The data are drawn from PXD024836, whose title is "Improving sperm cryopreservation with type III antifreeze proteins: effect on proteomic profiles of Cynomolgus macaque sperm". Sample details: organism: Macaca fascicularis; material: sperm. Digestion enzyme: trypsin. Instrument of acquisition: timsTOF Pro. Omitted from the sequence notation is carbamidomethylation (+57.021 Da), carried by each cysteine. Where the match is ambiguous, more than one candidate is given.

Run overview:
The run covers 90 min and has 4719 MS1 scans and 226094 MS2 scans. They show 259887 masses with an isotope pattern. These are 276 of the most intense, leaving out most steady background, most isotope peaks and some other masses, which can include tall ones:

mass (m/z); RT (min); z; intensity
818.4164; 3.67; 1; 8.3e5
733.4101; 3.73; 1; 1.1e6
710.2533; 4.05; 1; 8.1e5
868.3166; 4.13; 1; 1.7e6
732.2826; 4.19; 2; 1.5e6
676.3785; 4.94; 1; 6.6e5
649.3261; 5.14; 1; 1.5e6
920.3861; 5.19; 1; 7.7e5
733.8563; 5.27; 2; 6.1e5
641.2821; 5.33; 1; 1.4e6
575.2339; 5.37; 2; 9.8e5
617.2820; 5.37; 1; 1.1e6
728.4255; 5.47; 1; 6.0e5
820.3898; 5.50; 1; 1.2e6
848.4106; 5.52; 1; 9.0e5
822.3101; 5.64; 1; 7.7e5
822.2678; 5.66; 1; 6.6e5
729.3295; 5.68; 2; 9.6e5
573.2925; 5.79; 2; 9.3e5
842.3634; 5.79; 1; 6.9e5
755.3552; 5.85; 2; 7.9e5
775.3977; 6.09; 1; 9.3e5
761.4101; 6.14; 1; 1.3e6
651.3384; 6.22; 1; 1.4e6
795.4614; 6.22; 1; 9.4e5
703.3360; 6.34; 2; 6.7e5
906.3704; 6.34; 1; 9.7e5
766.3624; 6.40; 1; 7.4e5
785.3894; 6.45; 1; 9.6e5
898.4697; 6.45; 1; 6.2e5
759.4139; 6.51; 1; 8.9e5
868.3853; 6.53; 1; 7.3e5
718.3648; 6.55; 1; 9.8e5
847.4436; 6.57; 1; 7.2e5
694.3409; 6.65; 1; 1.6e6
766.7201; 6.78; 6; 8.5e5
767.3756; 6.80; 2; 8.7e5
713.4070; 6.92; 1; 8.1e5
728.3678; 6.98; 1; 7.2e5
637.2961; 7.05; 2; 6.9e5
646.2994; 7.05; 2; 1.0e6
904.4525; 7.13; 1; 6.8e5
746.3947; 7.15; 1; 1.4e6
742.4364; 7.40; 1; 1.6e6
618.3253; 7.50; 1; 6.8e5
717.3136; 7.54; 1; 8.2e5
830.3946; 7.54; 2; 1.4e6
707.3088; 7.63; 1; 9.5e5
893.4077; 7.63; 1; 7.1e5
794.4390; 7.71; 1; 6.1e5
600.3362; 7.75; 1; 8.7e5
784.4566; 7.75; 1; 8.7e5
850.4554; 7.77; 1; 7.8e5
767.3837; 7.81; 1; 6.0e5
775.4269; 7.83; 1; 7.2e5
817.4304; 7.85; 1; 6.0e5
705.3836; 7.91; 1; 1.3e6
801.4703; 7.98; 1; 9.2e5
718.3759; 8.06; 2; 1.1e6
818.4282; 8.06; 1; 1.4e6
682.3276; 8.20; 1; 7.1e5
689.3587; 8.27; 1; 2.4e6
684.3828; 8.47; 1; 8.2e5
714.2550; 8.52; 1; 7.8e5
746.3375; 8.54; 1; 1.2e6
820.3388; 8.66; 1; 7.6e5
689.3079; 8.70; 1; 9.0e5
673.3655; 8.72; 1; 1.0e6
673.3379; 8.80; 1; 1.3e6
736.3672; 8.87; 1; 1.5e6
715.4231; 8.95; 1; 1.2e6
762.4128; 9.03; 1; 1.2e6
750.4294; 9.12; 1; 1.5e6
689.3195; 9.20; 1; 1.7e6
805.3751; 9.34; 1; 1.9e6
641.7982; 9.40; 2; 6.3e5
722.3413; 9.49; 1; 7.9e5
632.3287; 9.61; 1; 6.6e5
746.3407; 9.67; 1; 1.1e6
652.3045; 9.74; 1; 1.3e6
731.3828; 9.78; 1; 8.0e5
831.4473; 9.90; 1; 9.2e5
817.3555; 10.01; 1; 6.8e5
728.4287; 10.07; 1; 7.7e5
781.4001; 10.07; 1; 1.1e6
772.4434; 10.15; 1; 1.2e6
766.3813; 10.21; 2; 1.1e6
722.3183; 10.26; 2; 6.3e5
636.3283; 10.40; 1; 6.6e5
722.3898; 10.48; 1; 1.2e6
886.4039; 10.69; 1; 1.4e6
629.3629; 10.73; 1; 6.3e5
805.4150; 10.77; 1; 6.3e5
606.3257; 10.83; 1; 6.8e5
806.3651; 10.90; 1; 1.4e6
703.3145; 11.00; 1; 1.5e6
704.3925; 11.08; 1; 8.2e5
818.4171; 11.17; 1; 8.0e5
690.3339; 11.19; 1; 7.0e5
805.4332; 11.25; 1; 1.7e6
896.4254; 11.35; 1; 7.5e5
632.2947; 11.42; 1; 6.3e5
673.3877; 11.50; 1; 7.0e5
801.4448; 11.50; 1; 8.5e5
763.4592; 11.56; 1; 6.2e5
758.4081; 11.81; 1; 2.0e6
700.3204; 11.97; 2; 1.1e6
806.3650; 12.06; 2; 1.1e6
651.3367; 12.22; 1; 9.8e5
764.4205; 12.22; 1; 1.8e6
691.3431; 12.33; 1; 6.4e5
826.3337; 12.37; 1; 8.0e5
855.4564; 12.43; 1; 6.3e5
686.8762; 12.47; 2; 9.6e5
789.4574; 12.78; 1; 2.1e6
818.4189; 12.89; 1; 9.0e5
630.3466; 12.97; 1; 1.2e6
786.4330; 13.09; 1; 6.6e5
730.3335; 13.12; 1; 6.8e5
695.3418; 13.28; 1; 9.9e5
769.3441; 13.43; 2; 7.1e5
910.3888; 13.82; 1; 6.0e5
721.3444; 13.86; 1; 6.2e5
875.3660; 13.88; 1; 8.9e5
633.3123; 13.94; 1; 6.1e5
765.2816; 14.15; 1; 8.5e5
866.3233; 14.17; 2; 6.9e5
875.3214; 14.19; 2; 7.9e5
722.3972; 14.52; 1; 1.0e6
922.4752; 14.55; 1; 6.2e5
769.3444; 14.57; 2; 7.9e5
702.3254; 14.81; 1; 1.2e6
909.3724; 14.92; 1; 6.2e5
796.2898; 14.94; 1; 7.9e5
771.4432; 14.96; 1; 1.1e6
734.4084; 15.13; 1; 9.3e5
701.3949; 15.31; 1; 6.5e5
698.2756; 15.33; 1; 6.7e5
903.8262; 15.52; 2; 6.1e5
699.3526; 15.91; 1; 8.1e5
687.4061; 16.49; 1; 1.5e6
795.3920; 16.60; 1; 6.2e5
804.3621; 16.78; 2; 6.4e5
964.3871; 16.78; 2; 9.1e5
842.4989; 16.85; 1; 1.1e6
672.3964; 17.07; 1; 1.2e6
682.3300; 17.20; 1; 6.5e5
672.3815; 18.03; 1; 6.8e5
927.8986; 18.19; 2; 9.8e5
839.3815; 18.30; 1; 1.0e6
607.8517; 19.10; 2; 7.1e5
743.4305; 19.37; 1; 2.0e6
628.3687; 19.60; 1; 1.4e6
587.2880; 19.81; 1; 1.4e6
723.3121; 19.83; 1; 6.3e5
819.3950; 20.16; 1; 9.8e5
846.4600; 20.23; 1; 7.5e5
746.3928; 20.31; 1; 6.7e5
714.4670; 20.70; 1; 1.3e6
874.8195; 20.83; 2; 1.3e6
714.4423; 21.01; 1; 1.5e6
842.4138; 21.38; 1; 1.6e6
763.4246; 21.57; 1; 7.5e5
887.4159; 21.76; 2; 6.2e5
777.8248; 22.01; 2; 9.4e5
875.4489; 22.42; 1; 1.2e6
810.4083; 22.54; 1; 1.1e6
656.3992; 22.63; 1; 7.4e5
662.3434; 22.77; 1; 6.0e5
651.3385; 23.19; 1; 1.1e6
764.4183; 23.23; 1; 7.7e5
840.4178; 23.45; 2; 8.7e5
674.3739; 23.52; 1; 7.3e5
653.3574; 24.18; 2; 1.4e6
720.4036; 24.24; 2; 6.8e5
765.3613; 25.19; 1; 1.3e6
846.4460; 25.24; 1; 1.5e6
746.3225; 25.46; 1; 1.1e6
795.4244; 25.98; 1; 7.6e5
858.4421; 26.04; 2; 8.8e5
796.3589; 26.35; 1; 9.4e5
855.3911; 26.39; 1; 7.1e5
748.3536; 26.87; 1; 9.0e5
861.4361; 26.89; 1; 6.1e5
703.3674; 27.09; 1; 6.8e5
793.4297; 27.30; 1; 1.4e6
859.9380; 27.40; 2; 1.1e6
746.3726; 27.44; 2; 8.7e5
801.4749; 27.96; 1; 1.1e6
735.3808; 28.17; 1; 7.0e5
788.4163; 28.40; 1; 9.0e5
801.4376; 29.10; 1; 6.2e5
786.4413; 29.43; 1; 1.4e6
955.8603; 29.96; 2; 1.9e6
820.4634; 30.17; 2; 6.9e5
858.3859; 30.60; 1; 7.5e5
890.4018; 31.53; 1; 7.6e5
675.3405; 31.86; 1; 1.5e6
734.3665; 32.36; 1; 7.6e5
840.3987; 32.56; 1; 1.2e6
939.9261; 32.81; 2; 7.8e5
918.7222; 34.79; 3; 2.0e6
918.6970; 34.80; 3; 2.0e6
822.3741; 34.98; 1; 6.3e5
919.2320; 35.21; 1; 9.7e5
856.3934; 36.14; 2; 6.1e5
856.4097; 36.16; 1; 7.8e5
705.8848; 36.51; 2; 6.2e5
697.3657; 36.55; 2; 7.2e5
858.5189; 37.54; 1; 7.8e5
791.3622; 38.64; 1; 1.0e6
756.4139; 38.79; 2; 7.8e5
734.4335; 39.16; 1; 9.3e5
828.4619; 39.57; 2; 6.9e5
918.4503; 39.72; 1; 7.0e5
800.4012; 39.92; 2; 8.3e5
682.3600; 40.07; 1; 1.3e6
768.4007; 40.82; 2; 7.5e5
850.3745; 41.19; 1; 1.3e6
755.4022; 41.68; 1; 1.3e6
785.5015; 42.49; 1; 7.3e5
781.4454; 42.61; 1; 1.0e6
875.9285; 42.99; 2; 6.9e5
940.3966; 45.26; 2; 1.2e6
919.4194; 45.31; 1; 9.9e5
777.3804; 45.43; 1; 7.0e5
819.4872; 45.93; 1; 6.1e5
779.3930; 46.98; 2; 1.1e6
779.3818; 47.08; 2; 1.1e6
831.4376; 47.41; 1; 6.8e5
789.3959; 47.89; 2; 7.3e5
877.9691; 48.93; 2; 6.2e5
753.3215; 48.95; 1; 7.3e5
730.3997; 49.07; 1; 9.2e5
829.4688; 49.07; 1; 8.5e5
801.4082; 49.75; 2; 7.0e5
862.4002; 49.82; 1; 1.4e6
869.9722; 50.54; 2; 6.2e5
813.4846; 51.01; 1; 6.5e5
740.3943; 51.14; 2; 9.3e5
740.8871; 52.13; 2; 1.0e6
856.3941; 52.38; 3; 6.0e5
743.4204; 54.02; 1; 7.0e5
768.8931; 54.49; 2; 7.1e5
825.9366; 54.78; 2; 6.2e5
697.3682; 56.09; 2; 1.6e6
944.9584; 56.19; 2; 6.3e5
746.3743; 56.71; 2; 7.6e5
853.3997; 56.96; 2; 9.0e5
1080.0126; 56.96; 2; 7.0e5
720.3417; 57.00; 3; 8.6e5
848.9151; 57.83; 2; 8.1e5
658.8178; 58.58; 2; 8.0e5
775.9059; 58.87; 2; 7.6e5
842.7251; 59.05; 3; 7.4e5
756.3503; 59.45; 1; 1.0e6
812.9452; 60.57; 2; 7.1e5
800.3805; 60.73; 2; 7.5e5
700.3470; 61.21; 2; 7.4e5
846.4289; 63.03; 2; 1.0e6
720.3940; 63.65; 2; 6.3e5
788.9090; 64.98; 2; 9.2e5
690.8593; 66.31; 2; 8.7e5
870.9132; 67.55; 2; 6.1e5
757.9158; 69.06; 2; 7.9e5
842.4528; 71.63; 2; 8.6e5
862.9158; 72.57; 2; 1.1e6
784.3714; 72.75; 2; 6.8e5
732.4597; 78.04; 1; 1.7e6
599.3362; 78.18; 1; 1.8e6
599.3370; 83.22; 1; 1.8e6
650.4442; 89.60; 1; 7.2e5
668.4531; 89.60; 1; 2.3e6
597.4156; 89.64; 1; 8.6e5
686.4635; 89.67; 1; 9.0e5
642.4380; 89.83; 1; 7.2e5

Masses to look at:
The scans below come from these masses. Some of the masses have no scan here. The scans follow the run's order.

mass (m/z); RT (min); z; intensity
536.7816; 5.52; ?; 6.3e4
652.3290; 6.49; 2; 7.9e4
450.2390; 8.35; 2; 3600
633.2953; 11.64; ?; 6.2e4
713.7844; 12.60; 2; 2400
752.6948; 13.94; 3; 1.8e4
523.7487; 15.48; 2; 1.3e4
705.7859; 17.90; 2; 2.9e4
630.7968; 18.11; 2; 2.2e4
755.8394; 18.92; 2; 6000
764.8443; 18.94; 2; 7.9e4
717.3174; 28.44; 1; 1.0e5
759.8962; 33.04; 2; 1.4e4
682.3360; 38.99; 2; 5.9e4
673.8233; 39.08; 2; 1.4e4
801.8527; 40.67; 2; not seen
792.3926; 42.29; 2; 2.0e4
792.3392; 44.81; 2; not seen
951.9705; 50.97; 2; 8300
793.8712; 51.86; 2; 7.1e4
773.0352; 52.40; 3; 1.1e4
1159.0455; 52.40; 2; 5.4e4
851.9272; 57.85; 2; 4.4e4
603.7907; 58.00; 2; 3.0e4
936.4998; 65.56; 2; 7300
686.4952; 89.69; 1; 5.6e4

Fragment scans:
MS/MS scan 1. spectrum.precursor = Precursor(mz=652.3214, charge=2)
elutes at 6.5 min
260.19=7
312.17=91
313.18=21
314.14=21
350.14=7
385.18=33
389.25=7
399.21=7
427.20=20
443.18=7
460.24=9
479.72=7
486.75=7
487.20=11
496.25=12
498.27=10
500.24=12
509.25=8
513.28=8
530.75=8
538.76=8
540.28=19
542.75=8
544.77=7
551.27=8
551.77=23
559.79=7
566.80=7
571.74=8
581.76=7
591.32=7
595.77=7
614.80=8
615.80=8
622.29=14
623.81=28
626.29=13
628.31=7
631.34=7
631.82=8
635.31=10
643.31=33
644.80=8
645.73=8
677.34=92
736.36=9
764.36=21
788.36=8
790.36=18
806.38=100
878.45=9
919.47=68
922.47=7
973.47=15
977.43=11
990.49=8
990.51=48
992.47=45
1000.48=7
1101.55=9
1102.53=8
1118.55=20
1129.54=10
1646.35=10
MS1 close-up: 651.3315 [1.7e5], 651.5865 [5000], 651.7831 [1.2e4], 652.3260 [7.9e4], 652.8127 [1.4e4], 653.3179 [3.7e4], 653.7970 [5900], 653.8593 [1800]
What each peak is:
mz,ion
312.17,y2+
427.20,y3+
540.28,y4+
677.34,y5+
806.38,y6+
919.47,y7+
460.24,y7++
990.51,y8+
1118.55,y9+
559.79,y9++
623.81,y10++
314.14,b3+
385.18,b4+
498.27,b5+
764.36,b7+
992.47,b9+
1129.54,b10+
788.36,y6-H2O+
973.47,y8-NH3+
486.75,y8-H2O++
1101.55,y9-NH3+
551.27,y9-NH3++
614.80,y10-H2O++
736.36,a7+
643.31,prec-H2O++
Best hit: GQQALEHLDHR
Est. probability: 0.99

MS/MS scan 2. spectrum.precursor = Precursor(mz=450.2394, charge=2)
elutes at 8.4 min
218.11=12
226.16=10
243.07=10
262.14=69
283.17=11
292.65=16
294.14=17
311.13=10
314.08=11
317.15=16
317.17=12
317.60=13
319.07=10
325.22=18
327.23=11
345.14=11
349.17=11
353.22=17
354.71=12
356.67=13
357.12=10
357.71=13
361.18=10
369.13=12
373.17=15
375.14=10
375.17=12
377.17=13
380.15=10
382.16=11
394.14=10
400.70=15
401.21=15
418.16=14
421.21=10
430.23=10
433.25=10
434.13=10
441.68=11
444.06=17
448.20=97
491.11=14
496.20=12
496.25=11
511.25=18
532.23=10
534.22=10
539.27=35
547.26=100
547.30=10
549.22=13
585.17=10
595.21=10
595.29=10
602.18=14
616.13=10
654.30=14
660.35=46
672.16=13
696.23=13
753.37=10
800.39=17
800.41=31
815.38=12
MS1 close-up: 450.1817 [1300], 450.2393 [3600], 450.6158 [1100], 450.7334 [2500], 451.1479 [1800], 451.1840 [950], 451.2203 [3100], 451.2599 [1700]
What each peak is:
mz,ion
262.14,y2+
448.20,y4+
547.26,y5+
660.35,y6+
800.41,y8+
400.70,y8++
353.22,b4+
753.37,b8+
373.17,y3-H2O+
Best hit: VGT[Dehydrated]LVGEDK
Est. probability: 0.85

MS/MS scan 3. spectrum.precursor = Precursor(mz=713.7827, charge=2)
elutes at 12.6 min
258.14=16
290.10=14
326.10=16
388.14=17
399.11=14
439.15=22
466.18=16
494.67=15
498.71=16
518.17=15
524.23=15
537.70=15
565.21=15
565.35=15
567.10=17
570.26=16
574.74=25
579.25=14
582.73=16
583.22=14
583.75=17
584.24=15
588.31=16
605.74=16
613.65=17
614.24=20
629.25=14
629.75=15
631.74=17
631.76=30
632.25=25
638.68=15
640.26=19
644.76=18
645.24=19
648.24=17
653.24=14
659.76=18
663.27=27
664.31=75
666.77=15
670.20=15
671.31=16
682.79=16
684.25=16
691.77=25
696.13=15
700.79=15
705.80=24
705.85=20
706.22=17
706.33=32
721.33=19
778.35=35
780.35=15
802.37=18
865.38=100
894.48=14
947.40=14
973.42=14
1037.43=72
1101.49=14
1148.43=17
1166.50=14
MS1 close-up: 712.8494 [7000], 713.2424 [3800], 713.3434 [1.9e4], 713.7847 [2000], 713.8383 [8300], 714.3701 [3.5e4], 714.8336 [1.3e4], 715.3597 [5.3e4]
What each peak is:
mz,ion
664.31,y5+
721.33,y6+
778.35,y7+
865.38,y8+
1037.43,y10+
663.27,y12++
973.42,y10-CH4SO+
1101.49,y11-CH4SO+
388.14,QGDS internal
Best hit: TCQGDSGGPLM[Oxidation]CK
Est. probability: 0.98

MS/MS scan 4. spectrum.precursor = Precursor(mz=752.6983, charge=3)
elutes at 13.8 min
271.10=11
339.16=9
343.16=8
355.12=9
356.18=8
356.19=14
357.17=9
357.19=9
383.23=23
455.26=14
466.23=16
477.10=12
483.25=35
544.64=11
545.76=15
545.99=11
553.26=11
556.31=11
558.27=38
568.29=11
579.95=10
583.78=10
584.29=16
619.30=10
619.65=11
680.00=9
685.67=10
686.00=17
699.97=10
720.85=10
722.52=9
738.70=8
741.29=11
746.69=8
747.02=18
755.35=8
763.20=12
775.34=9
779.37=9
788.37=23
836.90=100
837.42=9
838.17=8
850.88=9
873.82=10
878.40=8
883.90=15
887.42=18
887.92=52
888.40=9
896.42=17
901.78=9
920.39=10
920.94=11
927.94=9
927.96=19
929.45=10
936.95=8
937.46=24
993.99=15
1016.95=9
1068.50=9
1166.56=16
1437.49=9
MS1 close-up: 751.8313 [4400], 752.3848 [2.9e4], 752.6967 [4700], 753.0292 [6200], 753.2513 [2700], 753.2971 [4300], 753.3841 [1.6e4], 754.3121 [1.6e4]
What each peak is:
mz,ion
936.95,y18++
788.37,b15++
836.90,b16++
927.96,y18-H2O++
779.37,b15-H2O++
356.19,a3+
746.69,prec-H2O+++
747.02,prec-NH3+++
Best hit: [Acetyl]-MPLSLPPQGDHGESSPSRPPK
Est. probability: 0.40

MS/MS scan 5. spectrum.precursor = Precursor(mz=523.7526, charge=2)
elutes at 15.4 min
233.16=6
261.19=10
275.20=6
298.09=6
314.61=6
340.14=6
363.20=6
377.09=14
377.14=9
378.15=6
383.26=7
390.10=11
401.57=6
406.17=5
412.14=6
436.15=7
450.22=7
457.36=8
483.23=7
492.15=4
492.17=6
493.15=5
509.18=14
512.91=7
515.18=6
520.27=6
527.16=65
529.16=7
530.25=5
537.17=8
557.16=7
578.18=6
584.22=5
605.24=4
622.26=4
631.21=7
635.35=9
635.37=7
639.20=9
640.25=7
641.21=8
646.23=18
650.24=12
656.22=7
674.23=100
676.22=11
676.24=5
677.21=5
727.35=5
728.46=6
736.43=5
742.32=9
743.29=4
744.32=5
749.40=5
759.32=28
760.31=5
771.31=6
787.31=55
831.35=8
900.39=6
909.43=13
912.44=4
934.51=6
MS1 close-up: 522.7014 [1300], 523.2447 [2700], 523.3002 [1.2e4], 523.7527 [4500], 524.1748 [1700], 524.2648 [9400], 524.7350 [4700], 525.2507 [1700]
What each peak is:
mz,ion
635.37,y5+
749.40,y6+
909.43,y7+
298.09,b2+
412.14,b3+
527.16,b4+
674.23,b5+
787.31,b6+
900.39,b7+
656.22,b5-H2O+
646.23,a5+
759.32,a6+
390.10,CND internal
537.17,CNDF internal
Best hit: HCNDFLIK
Est. probability: 0.98

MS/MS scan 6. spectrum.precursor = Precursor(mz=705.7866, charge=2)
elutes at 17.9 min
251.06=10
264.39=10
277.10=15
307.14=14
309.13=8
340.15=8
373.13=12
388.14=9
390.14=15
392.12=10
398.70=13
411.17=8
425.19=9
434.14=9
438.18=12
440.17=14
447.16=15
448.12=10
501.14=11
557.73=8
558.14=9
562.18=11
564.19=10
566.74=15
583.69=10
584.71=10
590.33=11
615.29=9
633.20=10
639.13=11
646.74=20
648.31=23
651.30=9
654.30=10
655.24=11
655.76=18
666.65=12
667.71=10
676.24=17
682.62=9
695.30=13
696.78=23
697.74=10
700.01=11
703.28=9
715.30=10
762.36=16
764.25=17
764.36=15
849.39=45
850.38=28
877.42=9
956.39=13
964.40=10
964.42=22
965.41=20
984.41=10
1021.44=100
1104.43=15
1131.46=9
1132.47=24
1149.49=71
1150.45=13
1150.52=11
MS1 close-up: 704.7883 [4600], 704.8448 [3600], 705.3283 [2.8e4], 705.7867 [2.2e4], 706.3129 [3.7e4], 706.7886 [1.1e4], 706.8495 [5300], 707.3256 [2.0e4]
Against scan 3, this peptide measures about 15.99 Da lighter. Moved by the same mass: that scan's y5+ to 648.31, y7+ to 762.36, y8+ to 849.39, y10+ to 1021.44.
What each peak is:
mz,ion
307.14,y2+
438.18,y3+
648.31,y5+
762.36,y7+
849.39,y8+
425.19,y8++
964.42,y9+
1021.44,y10+
1149.49,y11+
390.14,b3+
447.16,b4+
562.18,b5+
1104.43,b11+
1132.47,y11-NH3+
566.74,y11-NH3++
646.74,y12-NH3++
956.39,b10-NH3+
696.78,prec-H2O++
Best hit: TCQGDSGGPLMCK
Est. probability: 0.99

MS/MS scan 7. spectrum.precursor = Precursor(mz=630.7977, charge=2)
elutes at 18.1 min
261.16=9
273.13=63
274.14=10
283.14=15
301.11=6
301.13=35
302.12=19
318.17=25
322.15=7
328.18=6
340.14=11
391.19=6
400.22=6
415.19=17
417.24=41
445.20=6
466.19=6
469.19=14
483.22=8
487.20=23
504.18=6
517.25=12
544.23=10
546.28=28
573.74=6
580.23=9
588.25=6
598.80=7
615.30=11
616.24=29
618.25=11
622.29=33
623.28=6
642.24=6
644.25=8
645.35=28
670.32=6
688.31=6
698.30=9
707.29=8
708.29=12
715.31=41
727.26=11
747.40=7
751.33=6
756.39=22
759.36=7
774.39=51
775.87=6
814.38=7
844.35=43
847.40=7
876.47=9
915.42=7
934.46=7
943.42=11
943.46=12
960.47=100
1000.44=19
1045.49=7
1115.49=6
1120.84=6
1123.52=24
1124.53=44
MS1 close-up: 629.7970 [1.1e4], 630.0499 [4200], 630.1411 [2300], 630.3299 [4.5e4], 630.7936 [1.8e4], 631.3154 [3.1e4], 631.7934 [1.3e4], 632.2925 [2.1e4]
What each peak is:
mz,ion
261.16,y2+
318.17,y3+
417.24,y4+
546.28,y5+
645.35,y6+
774.39,y7+
960.47,y8+
1123.52,y9+
301.13,b2+
487.20,b3+
616.24,b4+
715.31,b5+
844.35,b6+
943.42,b7+
1000.44,b8+
400.22,y4-NH3+
756.39,y7-H2O+
469.19,b3-H2O+
273.13,a2+
588.25,a4+
622.29,prec-NH3++
415.19,WEV internal
Best hit: HYWEVEVGNK
Est. probability: 0.99

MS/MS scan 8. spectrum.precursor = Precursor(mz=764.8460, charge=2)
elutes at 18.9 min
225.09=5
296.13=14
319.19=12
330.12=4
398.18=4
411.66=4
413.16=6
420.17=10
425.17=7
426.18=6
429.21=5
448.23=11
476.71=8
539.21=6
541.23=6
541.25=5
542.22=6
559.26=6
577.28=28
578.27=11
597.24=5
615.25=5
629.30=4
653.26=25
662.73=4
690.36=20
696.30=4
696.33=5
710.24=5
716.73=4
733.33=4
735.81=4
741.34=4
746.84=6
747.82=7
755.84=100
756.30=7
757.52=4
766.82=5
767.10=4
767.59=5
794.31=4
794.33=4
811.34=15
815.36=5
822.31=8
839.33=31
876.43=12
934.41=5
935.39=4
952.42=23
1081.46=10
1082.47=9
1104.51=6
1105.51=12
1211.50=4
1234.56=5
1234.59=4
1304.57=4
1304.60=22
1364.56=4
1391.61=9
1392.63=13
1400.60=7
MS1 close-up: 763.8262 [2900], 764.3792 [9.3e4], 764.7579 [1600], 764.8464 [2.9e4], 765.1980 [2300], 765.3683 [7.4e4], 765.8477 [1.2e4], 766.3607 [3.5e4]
What each peak is:
mz,ion
319.19,y3+
448.23,y4+
577.28,y5+
690.36,y6+
876.43,y7+
1104.51,y9+
1304.60,y11+
1391.61,y12+
225.09,b2+
296.13,b3+
425.17,b4+
539.21,b5+
653.26,b6+
839.33,b7+
420.17,b7++
952.42,b8+
476.71,b8++
1081.46,b9+
541.23,b9++
559.26,y5-H2O+
822.31,b7-NH3+
411.66,b7-NH3++
934.41,b8-H2O+
935.39,b8-NH3+
597.24,b10-NH3++
1364.56,b12-H2O+
811.34,a7+
755.84,prec-H2O++
330.12,EEA internal
429.21,WIE internal
Best hit: HSAENNWIEEATK
Est. probability: 0.99

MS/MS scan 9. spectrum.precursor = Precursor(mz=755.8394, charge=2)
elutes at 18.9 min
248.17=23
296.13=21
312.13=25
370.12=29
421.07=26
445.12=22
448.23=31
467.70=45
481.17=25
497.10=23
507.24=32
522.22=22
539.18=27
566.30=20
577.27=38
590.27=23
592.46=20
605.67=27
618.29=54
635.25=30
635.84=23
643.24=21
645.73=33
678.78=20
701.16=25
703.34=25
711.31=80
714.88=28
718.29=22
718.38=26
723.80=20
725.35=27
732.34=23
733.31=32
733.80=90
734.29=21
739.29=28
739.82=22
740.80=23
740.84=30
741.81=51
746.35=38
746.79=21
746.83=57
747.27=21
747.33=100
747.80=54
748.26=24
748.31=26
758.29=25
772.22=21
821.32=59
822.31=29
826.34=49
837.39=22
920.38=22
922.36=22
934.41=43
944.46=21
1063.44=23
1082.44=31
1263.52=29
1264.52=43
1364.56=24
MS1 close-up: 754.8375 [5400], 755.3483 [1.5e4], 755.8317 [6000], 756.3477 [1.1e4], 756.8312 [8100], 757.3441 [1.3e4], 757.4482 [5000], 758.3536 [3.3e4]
Relative to scan 8, this peptide measures about 18.01 Da lighter. Shared peaks include that scan's b3+, y4+ and y5+. Shifted by that mass, divided by the ion's charge: that scan's b6+ to 635.25, b7+ to 821.32, b8+ to 934.41, b8++ to 467.70, b9+ to 1063.44.
What each peak is:
mz,ion
448.23,y4+
577.27,y5+
296.13,b3+
635.25,b6+
821.32,b7+
934.41,b8+
467.70,b8++
1063.44,b9+
1263.52,b11+
1364.56,b12+
678.78,y12-NH3++
746.83,prec-H2O++
747.33,prec-NH3++
1264.52,b11+ 13C
Best hit: HSAE[Dehydrated]NNWIEEATK
Est. probability: 0.65
Not ruled out: HS[Dehydrated]AENNWIEEATK (confidence 0.20)
These differ only in where the modification sits.

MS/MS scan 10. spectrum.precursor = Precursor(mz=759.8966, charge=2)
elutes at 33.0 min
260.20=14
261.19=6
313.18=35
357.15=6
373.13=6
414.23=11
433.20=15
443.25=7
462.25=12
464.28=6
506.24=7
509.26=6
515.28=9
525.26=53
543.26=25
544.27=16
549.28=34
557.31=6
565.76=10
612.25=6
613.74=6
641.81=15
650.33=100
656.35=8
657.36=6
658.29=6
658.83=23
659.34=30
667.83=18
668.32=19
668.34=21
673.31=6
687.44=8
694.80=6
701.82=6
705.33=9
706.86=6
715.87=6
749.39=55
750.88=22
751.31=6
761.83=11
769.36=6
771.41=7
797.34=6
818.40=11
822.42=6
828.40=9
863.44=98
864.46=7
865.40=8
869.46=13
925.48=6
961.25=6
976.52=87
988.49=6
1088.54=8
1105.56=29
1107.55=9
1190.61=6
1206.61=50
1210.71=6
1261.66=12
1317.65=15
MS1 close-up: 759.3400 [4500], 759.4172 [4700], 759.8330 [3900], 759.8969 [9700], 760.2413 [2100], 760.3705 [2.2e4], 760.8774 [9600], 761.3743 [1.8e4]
What each peak is:
mz,ion
260.20,y2+
462.25,y4+
549.28,y5+
650.33,y6+
749.39,y7+
863.44,y8+
976.52,y9+
1105.56,y10+
1206.61,y11+
667.83,y12++
313.18,b3+
414.23,b4+
543.26,b5+
656.35,b6+
869.46,b8+
1088.54,y10-NH3+
544.27,y10-H2O++
1317.65,y12-NH3+
658.83,y12-H2O++
715.87,y13-NH3++
525.26,b5-H2O+
750.88,prec-H2O++
659.34,y12-H2O++ 13C
Best hit: AIQTELNVTSSDLK
Est. probability: 0.99

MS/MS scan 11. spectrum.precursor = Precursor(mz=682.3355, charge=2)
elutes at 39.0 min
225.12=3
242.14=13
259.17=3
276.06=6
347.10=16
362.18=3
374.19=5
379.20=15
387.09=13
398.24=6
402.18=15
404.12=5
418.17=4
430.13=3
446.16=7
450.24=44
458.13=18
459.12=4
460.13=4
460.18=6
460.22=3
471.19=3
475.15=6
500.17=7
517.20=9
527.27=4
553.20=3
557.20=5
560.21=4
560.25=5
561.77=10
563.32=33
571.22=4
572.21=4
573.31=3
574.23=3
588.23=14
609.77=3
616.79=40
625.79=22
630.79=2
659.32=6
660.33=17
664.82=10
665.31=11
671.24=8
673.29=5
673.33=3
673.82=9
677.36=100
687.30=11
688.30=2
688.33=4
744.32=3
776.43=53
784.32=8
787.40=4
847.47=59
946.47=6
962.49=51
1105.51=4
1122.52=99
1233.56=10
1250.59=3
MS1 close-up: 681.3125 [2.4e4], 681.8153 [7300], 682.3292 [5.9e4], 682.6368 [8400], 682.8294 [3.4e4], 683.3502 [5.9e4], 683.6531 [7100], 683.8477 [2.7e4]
What each peak is:
mz,ion
379.20,y3+
450.24,y4+
563.32,y5+
677.36,y6+
776.43,y7+
847.47,y8+
962.49,y9+
1122.52,y10+
561.77,y10++
625.79,y11++
242.14,b2+
402.18,b3+
517.20,b4+
588.23,b5+
687.30,b6+
660.33,y6-NH3+
1233.56,y11-NH3+
616.79,y11-H2O++
225.12,b2-NH3+
500.17,b4-NH3+
784.32,b7-NH3+
673.33,prec-H2O++
673.82,prec-NH3++
276.06,CD internal
347.10,CDA internal
398.24,AVNL internal
404.12,QCD internal
446.16,CDAV internal
475.15,QCDA internal
Best hit: LQCDAVNLAFGR
Est. probability: 0.99

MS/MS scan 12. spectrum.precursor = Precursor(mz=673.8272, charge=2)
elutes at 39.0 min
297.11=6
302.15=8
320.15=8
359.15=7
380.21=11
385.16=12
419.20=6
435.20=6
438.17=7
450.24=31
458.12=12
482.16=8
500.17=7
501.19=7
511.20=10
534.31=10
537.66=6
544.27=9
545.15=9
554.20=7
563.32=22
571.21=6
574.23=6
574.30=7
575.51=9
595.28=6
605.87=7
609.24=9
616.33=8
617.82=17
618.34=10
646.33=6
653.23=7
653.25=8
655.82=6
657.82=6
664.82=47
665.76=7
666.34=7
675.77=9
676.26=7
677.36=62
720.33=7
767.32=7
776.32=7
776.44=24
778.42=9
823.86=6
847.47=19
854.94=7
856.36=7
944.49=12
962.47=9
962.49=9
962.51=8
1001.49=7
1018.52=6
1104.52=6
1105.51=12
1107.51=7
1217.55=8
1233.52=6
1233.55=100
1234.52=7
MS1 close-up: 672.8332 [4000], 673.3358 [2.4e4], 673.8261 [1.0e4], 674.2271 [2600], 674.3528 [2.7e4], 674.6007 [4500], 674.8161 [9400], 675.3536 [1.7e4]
Compared with scan 11, the neutral mass is about 17.02 Da lighter. The peaks in common include that scan's y4+, y5+, y6+, y7+, y8+ and y9+. Moved by the same mass: that scan's b3+ to 385.16, b5+ to 571.21.
What each peak is:
mz,ion
450.24,y4+
563.32,y5+
677.36,y6+
776.44,y7+
847.47,y8+
962.51,y9+
1233.55,y11+
385.16,b3+
500.17,b4+
571.21,b5+
380.21,y7-NH3++
944.49,y9-H2O+
1104.52,y10-H2O+
1105.51,y10-NH3+
482.16,b4-H2O+
554.20,b5-NH3+
653.25,b6-NH3+
767.32,b7-NH3+
664.82,prec-H2O++
Best hit: LQ[Ammonia-loss]CDAVNLAFGR
Est. probability: 0.75

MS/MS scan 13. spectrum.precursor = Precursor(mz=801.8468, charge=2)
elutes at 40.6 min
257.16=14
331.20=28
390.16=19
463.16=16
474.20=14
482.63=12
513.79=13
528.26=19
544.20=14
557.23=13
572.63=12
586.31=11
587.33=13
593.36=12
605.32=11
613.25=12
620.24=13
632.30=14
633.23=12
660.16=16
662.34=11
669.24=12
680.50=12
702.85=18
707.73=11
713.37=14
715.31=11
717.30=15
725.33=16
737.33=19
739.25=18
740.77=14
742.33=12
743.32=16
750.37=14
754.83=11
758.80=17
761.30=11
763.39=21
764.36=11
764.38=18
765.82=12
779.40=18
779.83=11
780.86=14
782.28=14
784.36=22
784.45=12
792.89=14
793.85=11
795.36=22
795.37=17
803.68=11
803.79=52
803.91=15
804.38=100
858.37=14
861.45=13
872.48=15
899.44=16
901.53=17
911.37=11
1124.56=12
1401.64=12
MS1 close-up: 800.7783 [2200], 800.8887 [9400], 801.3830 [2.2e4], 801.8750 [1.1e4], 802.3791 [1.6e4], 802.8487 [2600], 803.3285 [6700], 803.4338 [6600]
What each peak is:
mz,ion
331.20,y3+
861.45,y8+
737.33,y13++
257.16,y2-NH3+
463.16,b4-H2O+
Best hit: EFGM[Oxidation]CTVTCGIGVR
Est. probability: 0.35

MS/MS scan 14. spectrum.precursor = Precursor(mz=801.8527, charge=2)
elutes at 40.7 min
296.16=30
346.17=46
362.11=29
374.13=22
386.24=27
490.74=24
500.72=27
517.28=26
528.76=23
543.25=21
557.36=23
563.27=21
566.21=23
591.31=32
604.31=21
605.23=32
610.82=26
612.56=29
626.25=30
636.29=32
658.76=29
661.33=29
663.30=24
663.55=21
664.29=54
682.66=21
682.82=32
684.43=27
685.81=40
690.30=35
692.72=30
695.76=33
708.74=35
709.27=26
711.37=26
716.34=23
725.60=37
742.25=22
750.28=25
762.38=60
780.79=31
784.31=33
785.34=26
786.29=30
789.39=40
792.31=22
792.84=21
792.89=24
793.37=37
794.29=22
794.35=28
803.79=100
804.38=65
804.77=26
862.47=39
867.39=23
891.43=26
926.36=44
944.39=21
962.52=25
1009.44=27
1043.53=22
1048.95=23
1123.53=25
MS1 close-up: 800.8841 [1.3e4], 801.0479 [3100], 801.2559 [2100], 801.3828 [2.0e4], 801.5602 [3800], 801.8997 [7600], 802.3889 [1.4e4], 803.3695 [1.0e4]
What each peak is:
mz,ion
661.33,y6+
762.38,y7+
962.52,y9+
742.25,b6+
792.84,prec-H2O++
Best hit: EFGM[Oxidation]CTVTCGIGVR
Est. probability: 0.45

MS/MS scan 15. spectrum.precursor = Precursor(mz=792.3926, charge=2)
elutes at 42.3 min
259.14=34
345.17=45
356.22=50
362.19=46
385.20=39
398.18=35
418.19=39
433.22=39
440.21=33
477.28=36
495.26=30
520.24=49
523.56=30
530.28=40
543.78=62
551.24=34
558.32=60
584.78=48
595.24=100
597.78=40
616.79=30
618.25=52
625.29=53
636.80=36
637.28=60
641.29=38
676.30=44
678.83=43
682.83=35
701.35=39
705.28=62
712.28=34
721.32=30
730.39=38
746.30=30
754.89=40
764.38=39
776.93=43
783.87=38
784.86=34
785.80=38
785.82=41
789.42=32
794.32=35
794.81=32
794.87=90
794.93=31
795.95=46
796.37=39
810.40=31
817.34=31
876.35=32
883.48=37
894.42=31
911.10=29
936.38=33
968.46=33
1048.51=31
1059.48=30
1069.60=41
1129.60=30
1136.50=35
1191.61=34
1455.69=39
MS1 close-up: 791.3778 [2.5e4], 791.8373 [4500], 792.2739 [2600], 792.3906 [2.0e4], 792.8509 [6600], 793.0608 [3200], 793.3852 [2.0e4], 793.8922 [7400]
What each peak is:
mz,ion
558.32,y5+
356.22,b3+
810.40,b6+
345.17,y3-NH3+
894.42,y8-NH3+
783.87,prec-NH3++
Best hit: LELWMHTDPVSQK
Est. probability: 0.25
Not ruled out: PLSSFFSSSLPSGNR at M+1 (confidence 0.20)
Different peptides fit this precursor.

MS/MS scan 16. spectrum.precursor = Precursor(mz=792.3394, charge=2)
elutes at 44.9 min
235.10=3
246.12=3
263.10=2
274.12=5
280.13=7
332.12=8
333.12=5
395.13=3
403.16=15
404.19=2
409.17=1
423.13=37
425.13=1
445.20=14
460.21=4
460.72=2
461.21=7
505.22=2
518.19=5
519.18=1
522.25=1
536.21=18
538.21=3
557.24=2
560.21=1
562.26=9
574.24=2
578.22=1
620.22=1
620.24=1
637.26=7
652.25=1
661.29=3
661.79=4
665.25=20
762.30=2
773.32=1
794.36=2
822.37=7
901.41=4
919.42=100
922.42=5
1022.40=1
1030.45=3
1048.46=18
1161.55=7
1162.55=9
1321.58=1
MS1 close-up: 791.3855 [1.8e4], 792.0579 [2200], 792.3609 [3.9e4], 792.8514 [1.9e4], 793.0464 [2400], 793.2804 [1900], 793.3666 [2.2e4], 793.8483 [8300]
What each peak is:
mz,ion
404.19,y3+
461.21,y4+
562.26,y5+
822.37,y7+
919.42,y8+
460.21,y8++
1048.46,y9+
1161.55,y10+
1321.58,y11+
661.29,y11++
263.10,b2+
423.13,b3+
536.21,b4+
665.25,b5+
762.30,b6+
901.41,y8-H2O+
1030.45,y9-H2O+
235.10,a2+
395.13,a3+
637.26,a5+
246.12,CL-CO internal
274.12,CL internal
403.16,CLE internal
661.79,y11++ 13C
1162.55,y10+ 13C
Best hit: DFCLEPPYTGPCK
Est. probability: 0.99

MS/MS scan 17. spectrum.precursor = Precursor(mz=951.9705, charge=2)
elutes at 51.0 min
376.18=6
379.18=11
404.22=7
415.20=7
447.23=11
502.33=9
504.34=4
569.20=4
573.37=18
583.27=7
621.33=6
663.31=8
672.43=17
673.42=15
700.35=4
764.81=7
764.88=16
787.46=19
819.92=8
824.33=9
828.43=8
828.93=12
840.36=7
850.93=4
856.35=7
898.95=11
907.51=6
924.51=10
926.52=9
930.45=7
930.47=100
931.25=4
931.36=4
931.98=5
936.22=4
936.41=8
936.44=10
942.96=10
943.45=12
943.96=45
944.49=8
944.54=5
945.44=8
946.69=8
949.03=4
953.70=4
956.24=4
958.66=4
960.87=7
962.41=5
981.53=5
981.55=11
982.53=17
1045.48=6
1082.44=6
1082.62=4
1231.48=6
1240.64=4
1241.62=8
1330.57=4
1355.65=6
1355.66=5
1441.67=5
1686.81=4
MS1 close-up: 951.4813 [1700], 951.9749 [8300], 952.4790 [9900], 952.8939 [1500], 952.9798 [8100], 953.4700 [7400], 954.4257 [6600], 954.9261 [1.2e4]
What each peak is:
mz,ion
502.33,y4+
573.37,y5+
672.43,y6+
787.46,y7+
924.51,y8+
981.55,y9+
1240.64,y11+
1355.66,y12+
828.43,y15++
447.23,b4+
663.31,b6+
1330.57,b12+
907.51,y8-NH3+
819.92,y15-NH3++
962.41,b9-NH3+
942.96,prec-H2O++
943.45,prec-NH3++
828.93,y15++ 13C
Best hit: [Carbamyl]-GFKATDCVGHDVATLLR
Est. probability: 0.60
Not ruled out: GFK[Carbamyl]ATDCVGHDVATLLR (confidence 0.20)
These differ only in where the modification sits.

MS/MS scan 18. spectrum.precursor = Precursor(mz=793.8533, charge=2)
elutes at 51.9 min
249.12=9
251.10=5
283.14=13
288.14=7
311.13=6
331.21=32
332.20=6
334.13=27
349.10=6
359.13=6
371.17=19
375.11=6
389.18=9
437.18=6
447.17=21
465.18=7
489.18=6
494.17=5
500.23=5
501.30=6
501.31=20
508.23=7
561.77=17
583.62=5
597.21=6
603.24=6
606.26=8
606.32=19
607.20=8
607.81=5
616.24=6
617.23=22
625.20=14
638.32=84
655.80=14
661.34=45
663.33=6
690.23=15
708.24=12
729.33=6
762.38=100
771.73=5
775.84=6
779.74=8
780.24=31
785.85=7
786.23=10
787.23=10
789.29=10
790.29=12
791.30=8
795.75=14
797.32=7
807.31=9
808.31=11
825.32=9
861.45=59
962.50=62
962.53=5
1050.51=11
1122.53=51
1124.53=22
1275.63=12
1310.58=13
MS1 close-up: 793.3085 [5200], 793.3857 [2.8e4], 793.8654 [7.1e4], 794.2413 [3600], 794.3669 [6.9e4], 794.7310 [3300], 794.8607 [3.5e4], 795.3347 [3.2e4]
What each peak is:
mz,ion
331.21,y3+
501.31,y5+
661.34,y6+
762.38,y7+
861.45,y8+
962.50,y9+
1122.53,y10+
561.77,y10++
1310.58,y12+
655.80,y12++
729.33,y13++
334.13,b3+
465.18,b4+
625.20,b5+
825.32,b7+
447.17,b4-H2O+
607.20,b5-H2O+
708.24,b6-H2O+
807.31,b7-H2O+
249.12,a2+
437.18,a4+
597.21,a5+
797.32,a7+
349.10,GMC internal
Best hit: EFGMCTVTCGIGVR
Est. probability: 0.99

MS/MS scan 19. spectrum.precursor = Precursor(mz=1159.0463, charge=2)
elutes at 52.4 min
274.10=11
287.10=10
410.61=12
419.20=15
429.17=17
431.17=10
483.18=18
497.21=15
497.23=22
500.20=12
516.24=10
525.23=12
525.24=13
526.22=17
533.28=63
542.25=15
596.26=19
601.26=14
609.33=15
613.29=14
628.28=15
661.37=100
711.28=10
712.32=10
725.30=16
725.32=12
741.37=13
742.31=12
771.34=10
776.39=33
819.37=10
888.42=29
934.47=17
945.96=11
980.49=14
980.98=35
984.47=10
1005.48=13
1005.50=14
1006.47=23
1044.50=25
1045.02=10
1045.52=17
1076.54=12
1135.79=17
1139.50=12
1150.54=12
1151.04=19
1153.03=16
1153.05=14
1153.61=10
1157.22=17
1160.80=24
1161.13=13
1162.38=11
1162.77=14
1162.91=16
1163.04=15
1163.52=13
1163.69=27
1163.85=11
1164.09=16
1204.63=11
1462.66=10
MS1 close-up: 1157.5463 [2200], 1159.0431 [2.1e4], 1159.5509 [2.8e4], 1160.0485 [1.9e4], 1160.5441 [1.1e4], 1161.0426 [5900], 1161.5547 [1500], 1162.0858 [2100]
What each peak is:
mz,ion
533.28,y4+
661.37,y5+
934.47,y8+
1005.50,y9+
1076.54,y10+
888.42,y16++
980.49,y18++
287.10,b3+
429.17,b5+
542.25,b6+
613.29,b7+
419.20,y3-NH3+
525.23,b6-NH3+
596.26,b7-NH3+
725.30,b8-NH3+
1150.54,prec-NH3++
274.10,SAD internal
1151.04,prec-NH3++ 13C
Best hit: NDGAALAELEEQAASADKPNFR
Est. probability: 0.99

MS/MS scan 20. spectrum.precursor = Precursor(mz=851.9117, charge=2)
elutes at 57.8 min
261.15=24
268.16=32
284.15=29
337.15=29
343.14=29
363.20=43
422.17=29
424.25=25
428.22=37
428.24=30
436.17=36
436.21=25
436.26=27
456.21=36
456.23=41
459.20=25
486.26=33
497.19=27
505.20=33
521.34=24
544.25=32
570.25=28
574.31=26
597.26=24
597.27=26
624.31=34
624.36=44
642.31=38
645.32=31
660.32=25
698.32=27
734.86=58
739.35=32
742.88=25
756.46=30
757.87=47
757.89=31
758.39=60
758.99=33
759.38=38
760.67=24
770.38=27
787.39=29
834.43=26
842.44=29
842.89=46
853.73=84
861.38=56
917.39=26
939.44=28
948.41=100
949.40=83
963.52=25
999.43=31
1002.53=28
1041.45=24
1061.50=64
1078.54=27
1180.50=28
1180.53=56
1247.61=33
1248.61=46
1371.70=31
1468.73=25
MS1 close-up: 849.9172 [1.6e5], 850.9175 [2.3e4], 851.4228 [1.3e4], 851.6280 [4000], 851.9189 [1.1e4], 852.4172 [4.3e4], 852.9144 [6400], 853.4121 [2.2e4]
What each peak is:
mz,ion
597.27,y4+
698.32,y5+
861.38,y6+
948.41,y7+
1061.50,y8+
1247.61,y10+
624.31,y10++
757.89,y13++
343.14,b4+
456.23,b5+
642.31,b7+
842.44,b9+
268.16,PGL internal
1248.61,y10+ 13C
Best hit: MGPGLSVLSYTYVCR
Est. probability: 0.99

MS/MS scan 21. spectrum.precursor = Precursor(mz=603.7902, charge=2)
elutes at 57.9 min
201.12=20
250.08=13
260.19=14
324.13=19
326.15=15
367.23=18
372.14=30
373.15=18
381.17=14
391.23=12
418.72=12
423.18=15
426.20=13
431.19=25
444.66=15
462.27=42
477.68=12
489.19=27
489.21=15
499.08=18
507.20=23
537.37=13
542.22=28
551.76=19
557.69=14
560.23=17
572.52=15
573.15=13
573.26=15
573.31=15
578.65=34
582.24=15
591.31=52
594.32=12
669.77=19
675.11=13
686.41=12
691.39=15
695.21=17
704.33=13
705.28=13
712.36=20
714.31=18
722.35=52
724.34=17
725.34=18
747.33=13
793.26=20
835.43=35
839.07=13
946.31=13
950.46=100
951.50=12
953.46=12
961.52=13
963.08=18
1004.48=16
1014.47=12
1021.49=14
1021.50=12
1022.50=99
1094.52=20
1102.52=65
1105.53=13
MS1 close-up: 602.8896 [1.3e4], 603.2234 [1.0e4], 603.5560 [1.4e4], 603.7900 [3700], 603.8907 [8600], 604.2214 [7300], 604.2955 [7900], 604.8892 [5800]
What each peak is:
mz,ion
260.19,y2+
391.23,y3+
462.27,y4+
591.31,y5+
722.35,y6+
835.43,y7+
950.46,y8+
1021.50,y9+
573.31,y5-H2O+
704.33,y6-H2O+
1004.48,y9-NH3+
489.19,DIME internal
Best hit: NAADIMEAMLK
Est. probability: 0.99

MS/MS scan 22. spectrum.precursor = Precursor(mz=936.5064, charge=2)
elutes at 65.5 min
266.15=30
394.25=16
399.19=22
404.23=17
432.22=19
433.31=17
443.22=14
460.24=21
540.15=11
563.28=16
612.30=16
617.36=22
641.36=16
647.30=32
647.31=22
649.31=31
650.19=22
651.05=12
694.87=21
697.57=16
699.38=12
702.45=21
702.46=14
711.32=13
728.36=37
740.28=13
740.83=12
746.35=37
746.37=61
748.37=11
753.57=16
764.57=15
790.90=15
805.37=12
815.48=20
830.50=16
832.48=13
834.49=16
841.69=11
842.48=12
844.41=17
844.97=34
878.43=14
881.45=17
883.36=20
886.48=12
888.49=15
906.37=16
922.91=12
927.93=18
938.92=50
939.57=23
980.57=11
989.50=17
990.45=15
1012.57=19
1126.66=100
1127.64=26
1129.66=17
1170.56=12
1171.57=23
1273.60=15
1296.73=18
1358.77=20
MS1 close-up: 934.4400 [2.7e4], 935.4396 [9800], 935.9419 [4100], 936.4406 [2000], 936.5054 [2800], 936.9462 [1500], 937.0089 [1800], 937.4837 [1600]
What each peak is:
mz,ion
702.46,y6+
830.50,y7+
1126.66,y10+
647.30,b6+
746.37,b7+
1170.56,b11+
1012.57,y9-NH3+
266.15,b3-H2O+
728.36,b7-H2O+
Best hit: PSVFSEVPQAQPVLVFK
Est. probability: 0.70

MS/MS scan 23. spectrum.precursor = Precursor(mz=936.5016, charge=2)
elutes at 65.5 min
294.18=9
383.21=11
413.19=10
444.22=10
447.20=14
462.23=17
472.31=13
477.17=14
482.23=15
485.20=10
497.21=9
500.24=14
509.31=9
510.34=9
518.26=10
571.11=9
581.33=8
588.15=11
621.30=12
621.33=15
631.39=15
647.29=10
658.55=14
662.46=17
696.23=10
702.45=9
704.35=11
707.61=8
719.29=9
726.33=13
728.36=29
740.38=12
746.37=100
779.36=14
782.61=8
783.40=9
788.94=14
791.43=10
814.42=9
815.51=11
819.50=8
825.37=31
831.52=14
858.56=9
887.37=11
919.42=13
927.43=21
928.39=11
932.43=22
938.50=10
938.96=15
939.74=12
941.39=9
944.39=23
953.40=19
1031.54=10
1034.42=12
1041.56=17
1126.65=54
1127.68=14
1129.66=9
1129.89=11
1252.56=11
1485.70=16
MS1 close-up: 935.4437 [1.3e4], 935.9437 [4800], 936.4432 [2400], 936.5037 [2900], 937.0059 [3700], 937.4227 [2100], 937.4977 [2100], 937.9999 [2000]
What each peak is:
mz,ion
294.18,y2+
702.45,y6+
1126.65,y10+
518.26,b5+
647.29,b6+
746.37,b7+
500.24,b5-H2O+
728.36,b7-H2O+
621.33,PQAQPV internal
Best hit: PSVFSEVPQAQPVLVFK
Est. probability: 0.70

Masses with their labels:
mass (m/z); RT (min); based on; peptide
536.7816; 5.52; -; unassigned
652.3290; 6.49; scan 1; GQQALEHLDHR
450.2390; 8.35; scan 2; VGT[Dehydrated]LVGEDK
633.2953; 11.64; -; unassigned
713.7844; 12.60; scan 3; TCQGDSGGPLM[Oxidation]CK
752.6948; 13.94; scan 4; [Acetyl]-MPLSLPPQGDHGESSPSRPPK (only a guess)
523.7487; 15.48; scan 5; HCNDFLIK
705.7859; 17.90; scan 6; TCQGDSGGPLMCK
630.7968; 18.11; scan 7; HYWEVEVGNK
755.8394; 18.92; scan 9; HSAE[Dehydrated]NNWIEEATK (site uncertain)
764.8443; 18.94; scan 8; HSAENNWIEEATK
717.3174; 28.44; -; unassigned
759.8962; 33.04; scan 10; AIQTELNVTSSDLK
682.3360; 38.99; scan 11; LQCDAVNLAFGR
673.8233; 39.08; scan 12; LQ[Ammonia-loss]CDAVNLAFGR (uncertain)
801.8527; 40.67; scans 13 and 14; EFGM[Oxidation]CTVTCGIGVR (only a guess)
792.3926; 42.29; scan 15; LELWMHTDPVSQK (only a guess)
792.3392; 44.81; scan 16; DFCLEPPYTGPCK
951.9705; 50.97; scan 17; [Carbamyl]-GFKATDCVGHDVATLLR (uncertain)
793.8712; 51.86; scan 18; EFGMCTVTCGIGVR
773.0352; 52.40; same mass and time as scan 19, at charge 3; NDGAALAELEEQAASADKPNFR
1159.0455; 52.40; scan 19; NDGAALAELEEQAASADKPNFR
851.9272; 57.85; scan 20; MGPGLSVLSYTYVCR
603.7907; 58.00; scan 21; NAADIMEAMLK
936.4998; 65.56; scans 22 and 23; PSVFSEVPQAQPVLVFK (uncertain)
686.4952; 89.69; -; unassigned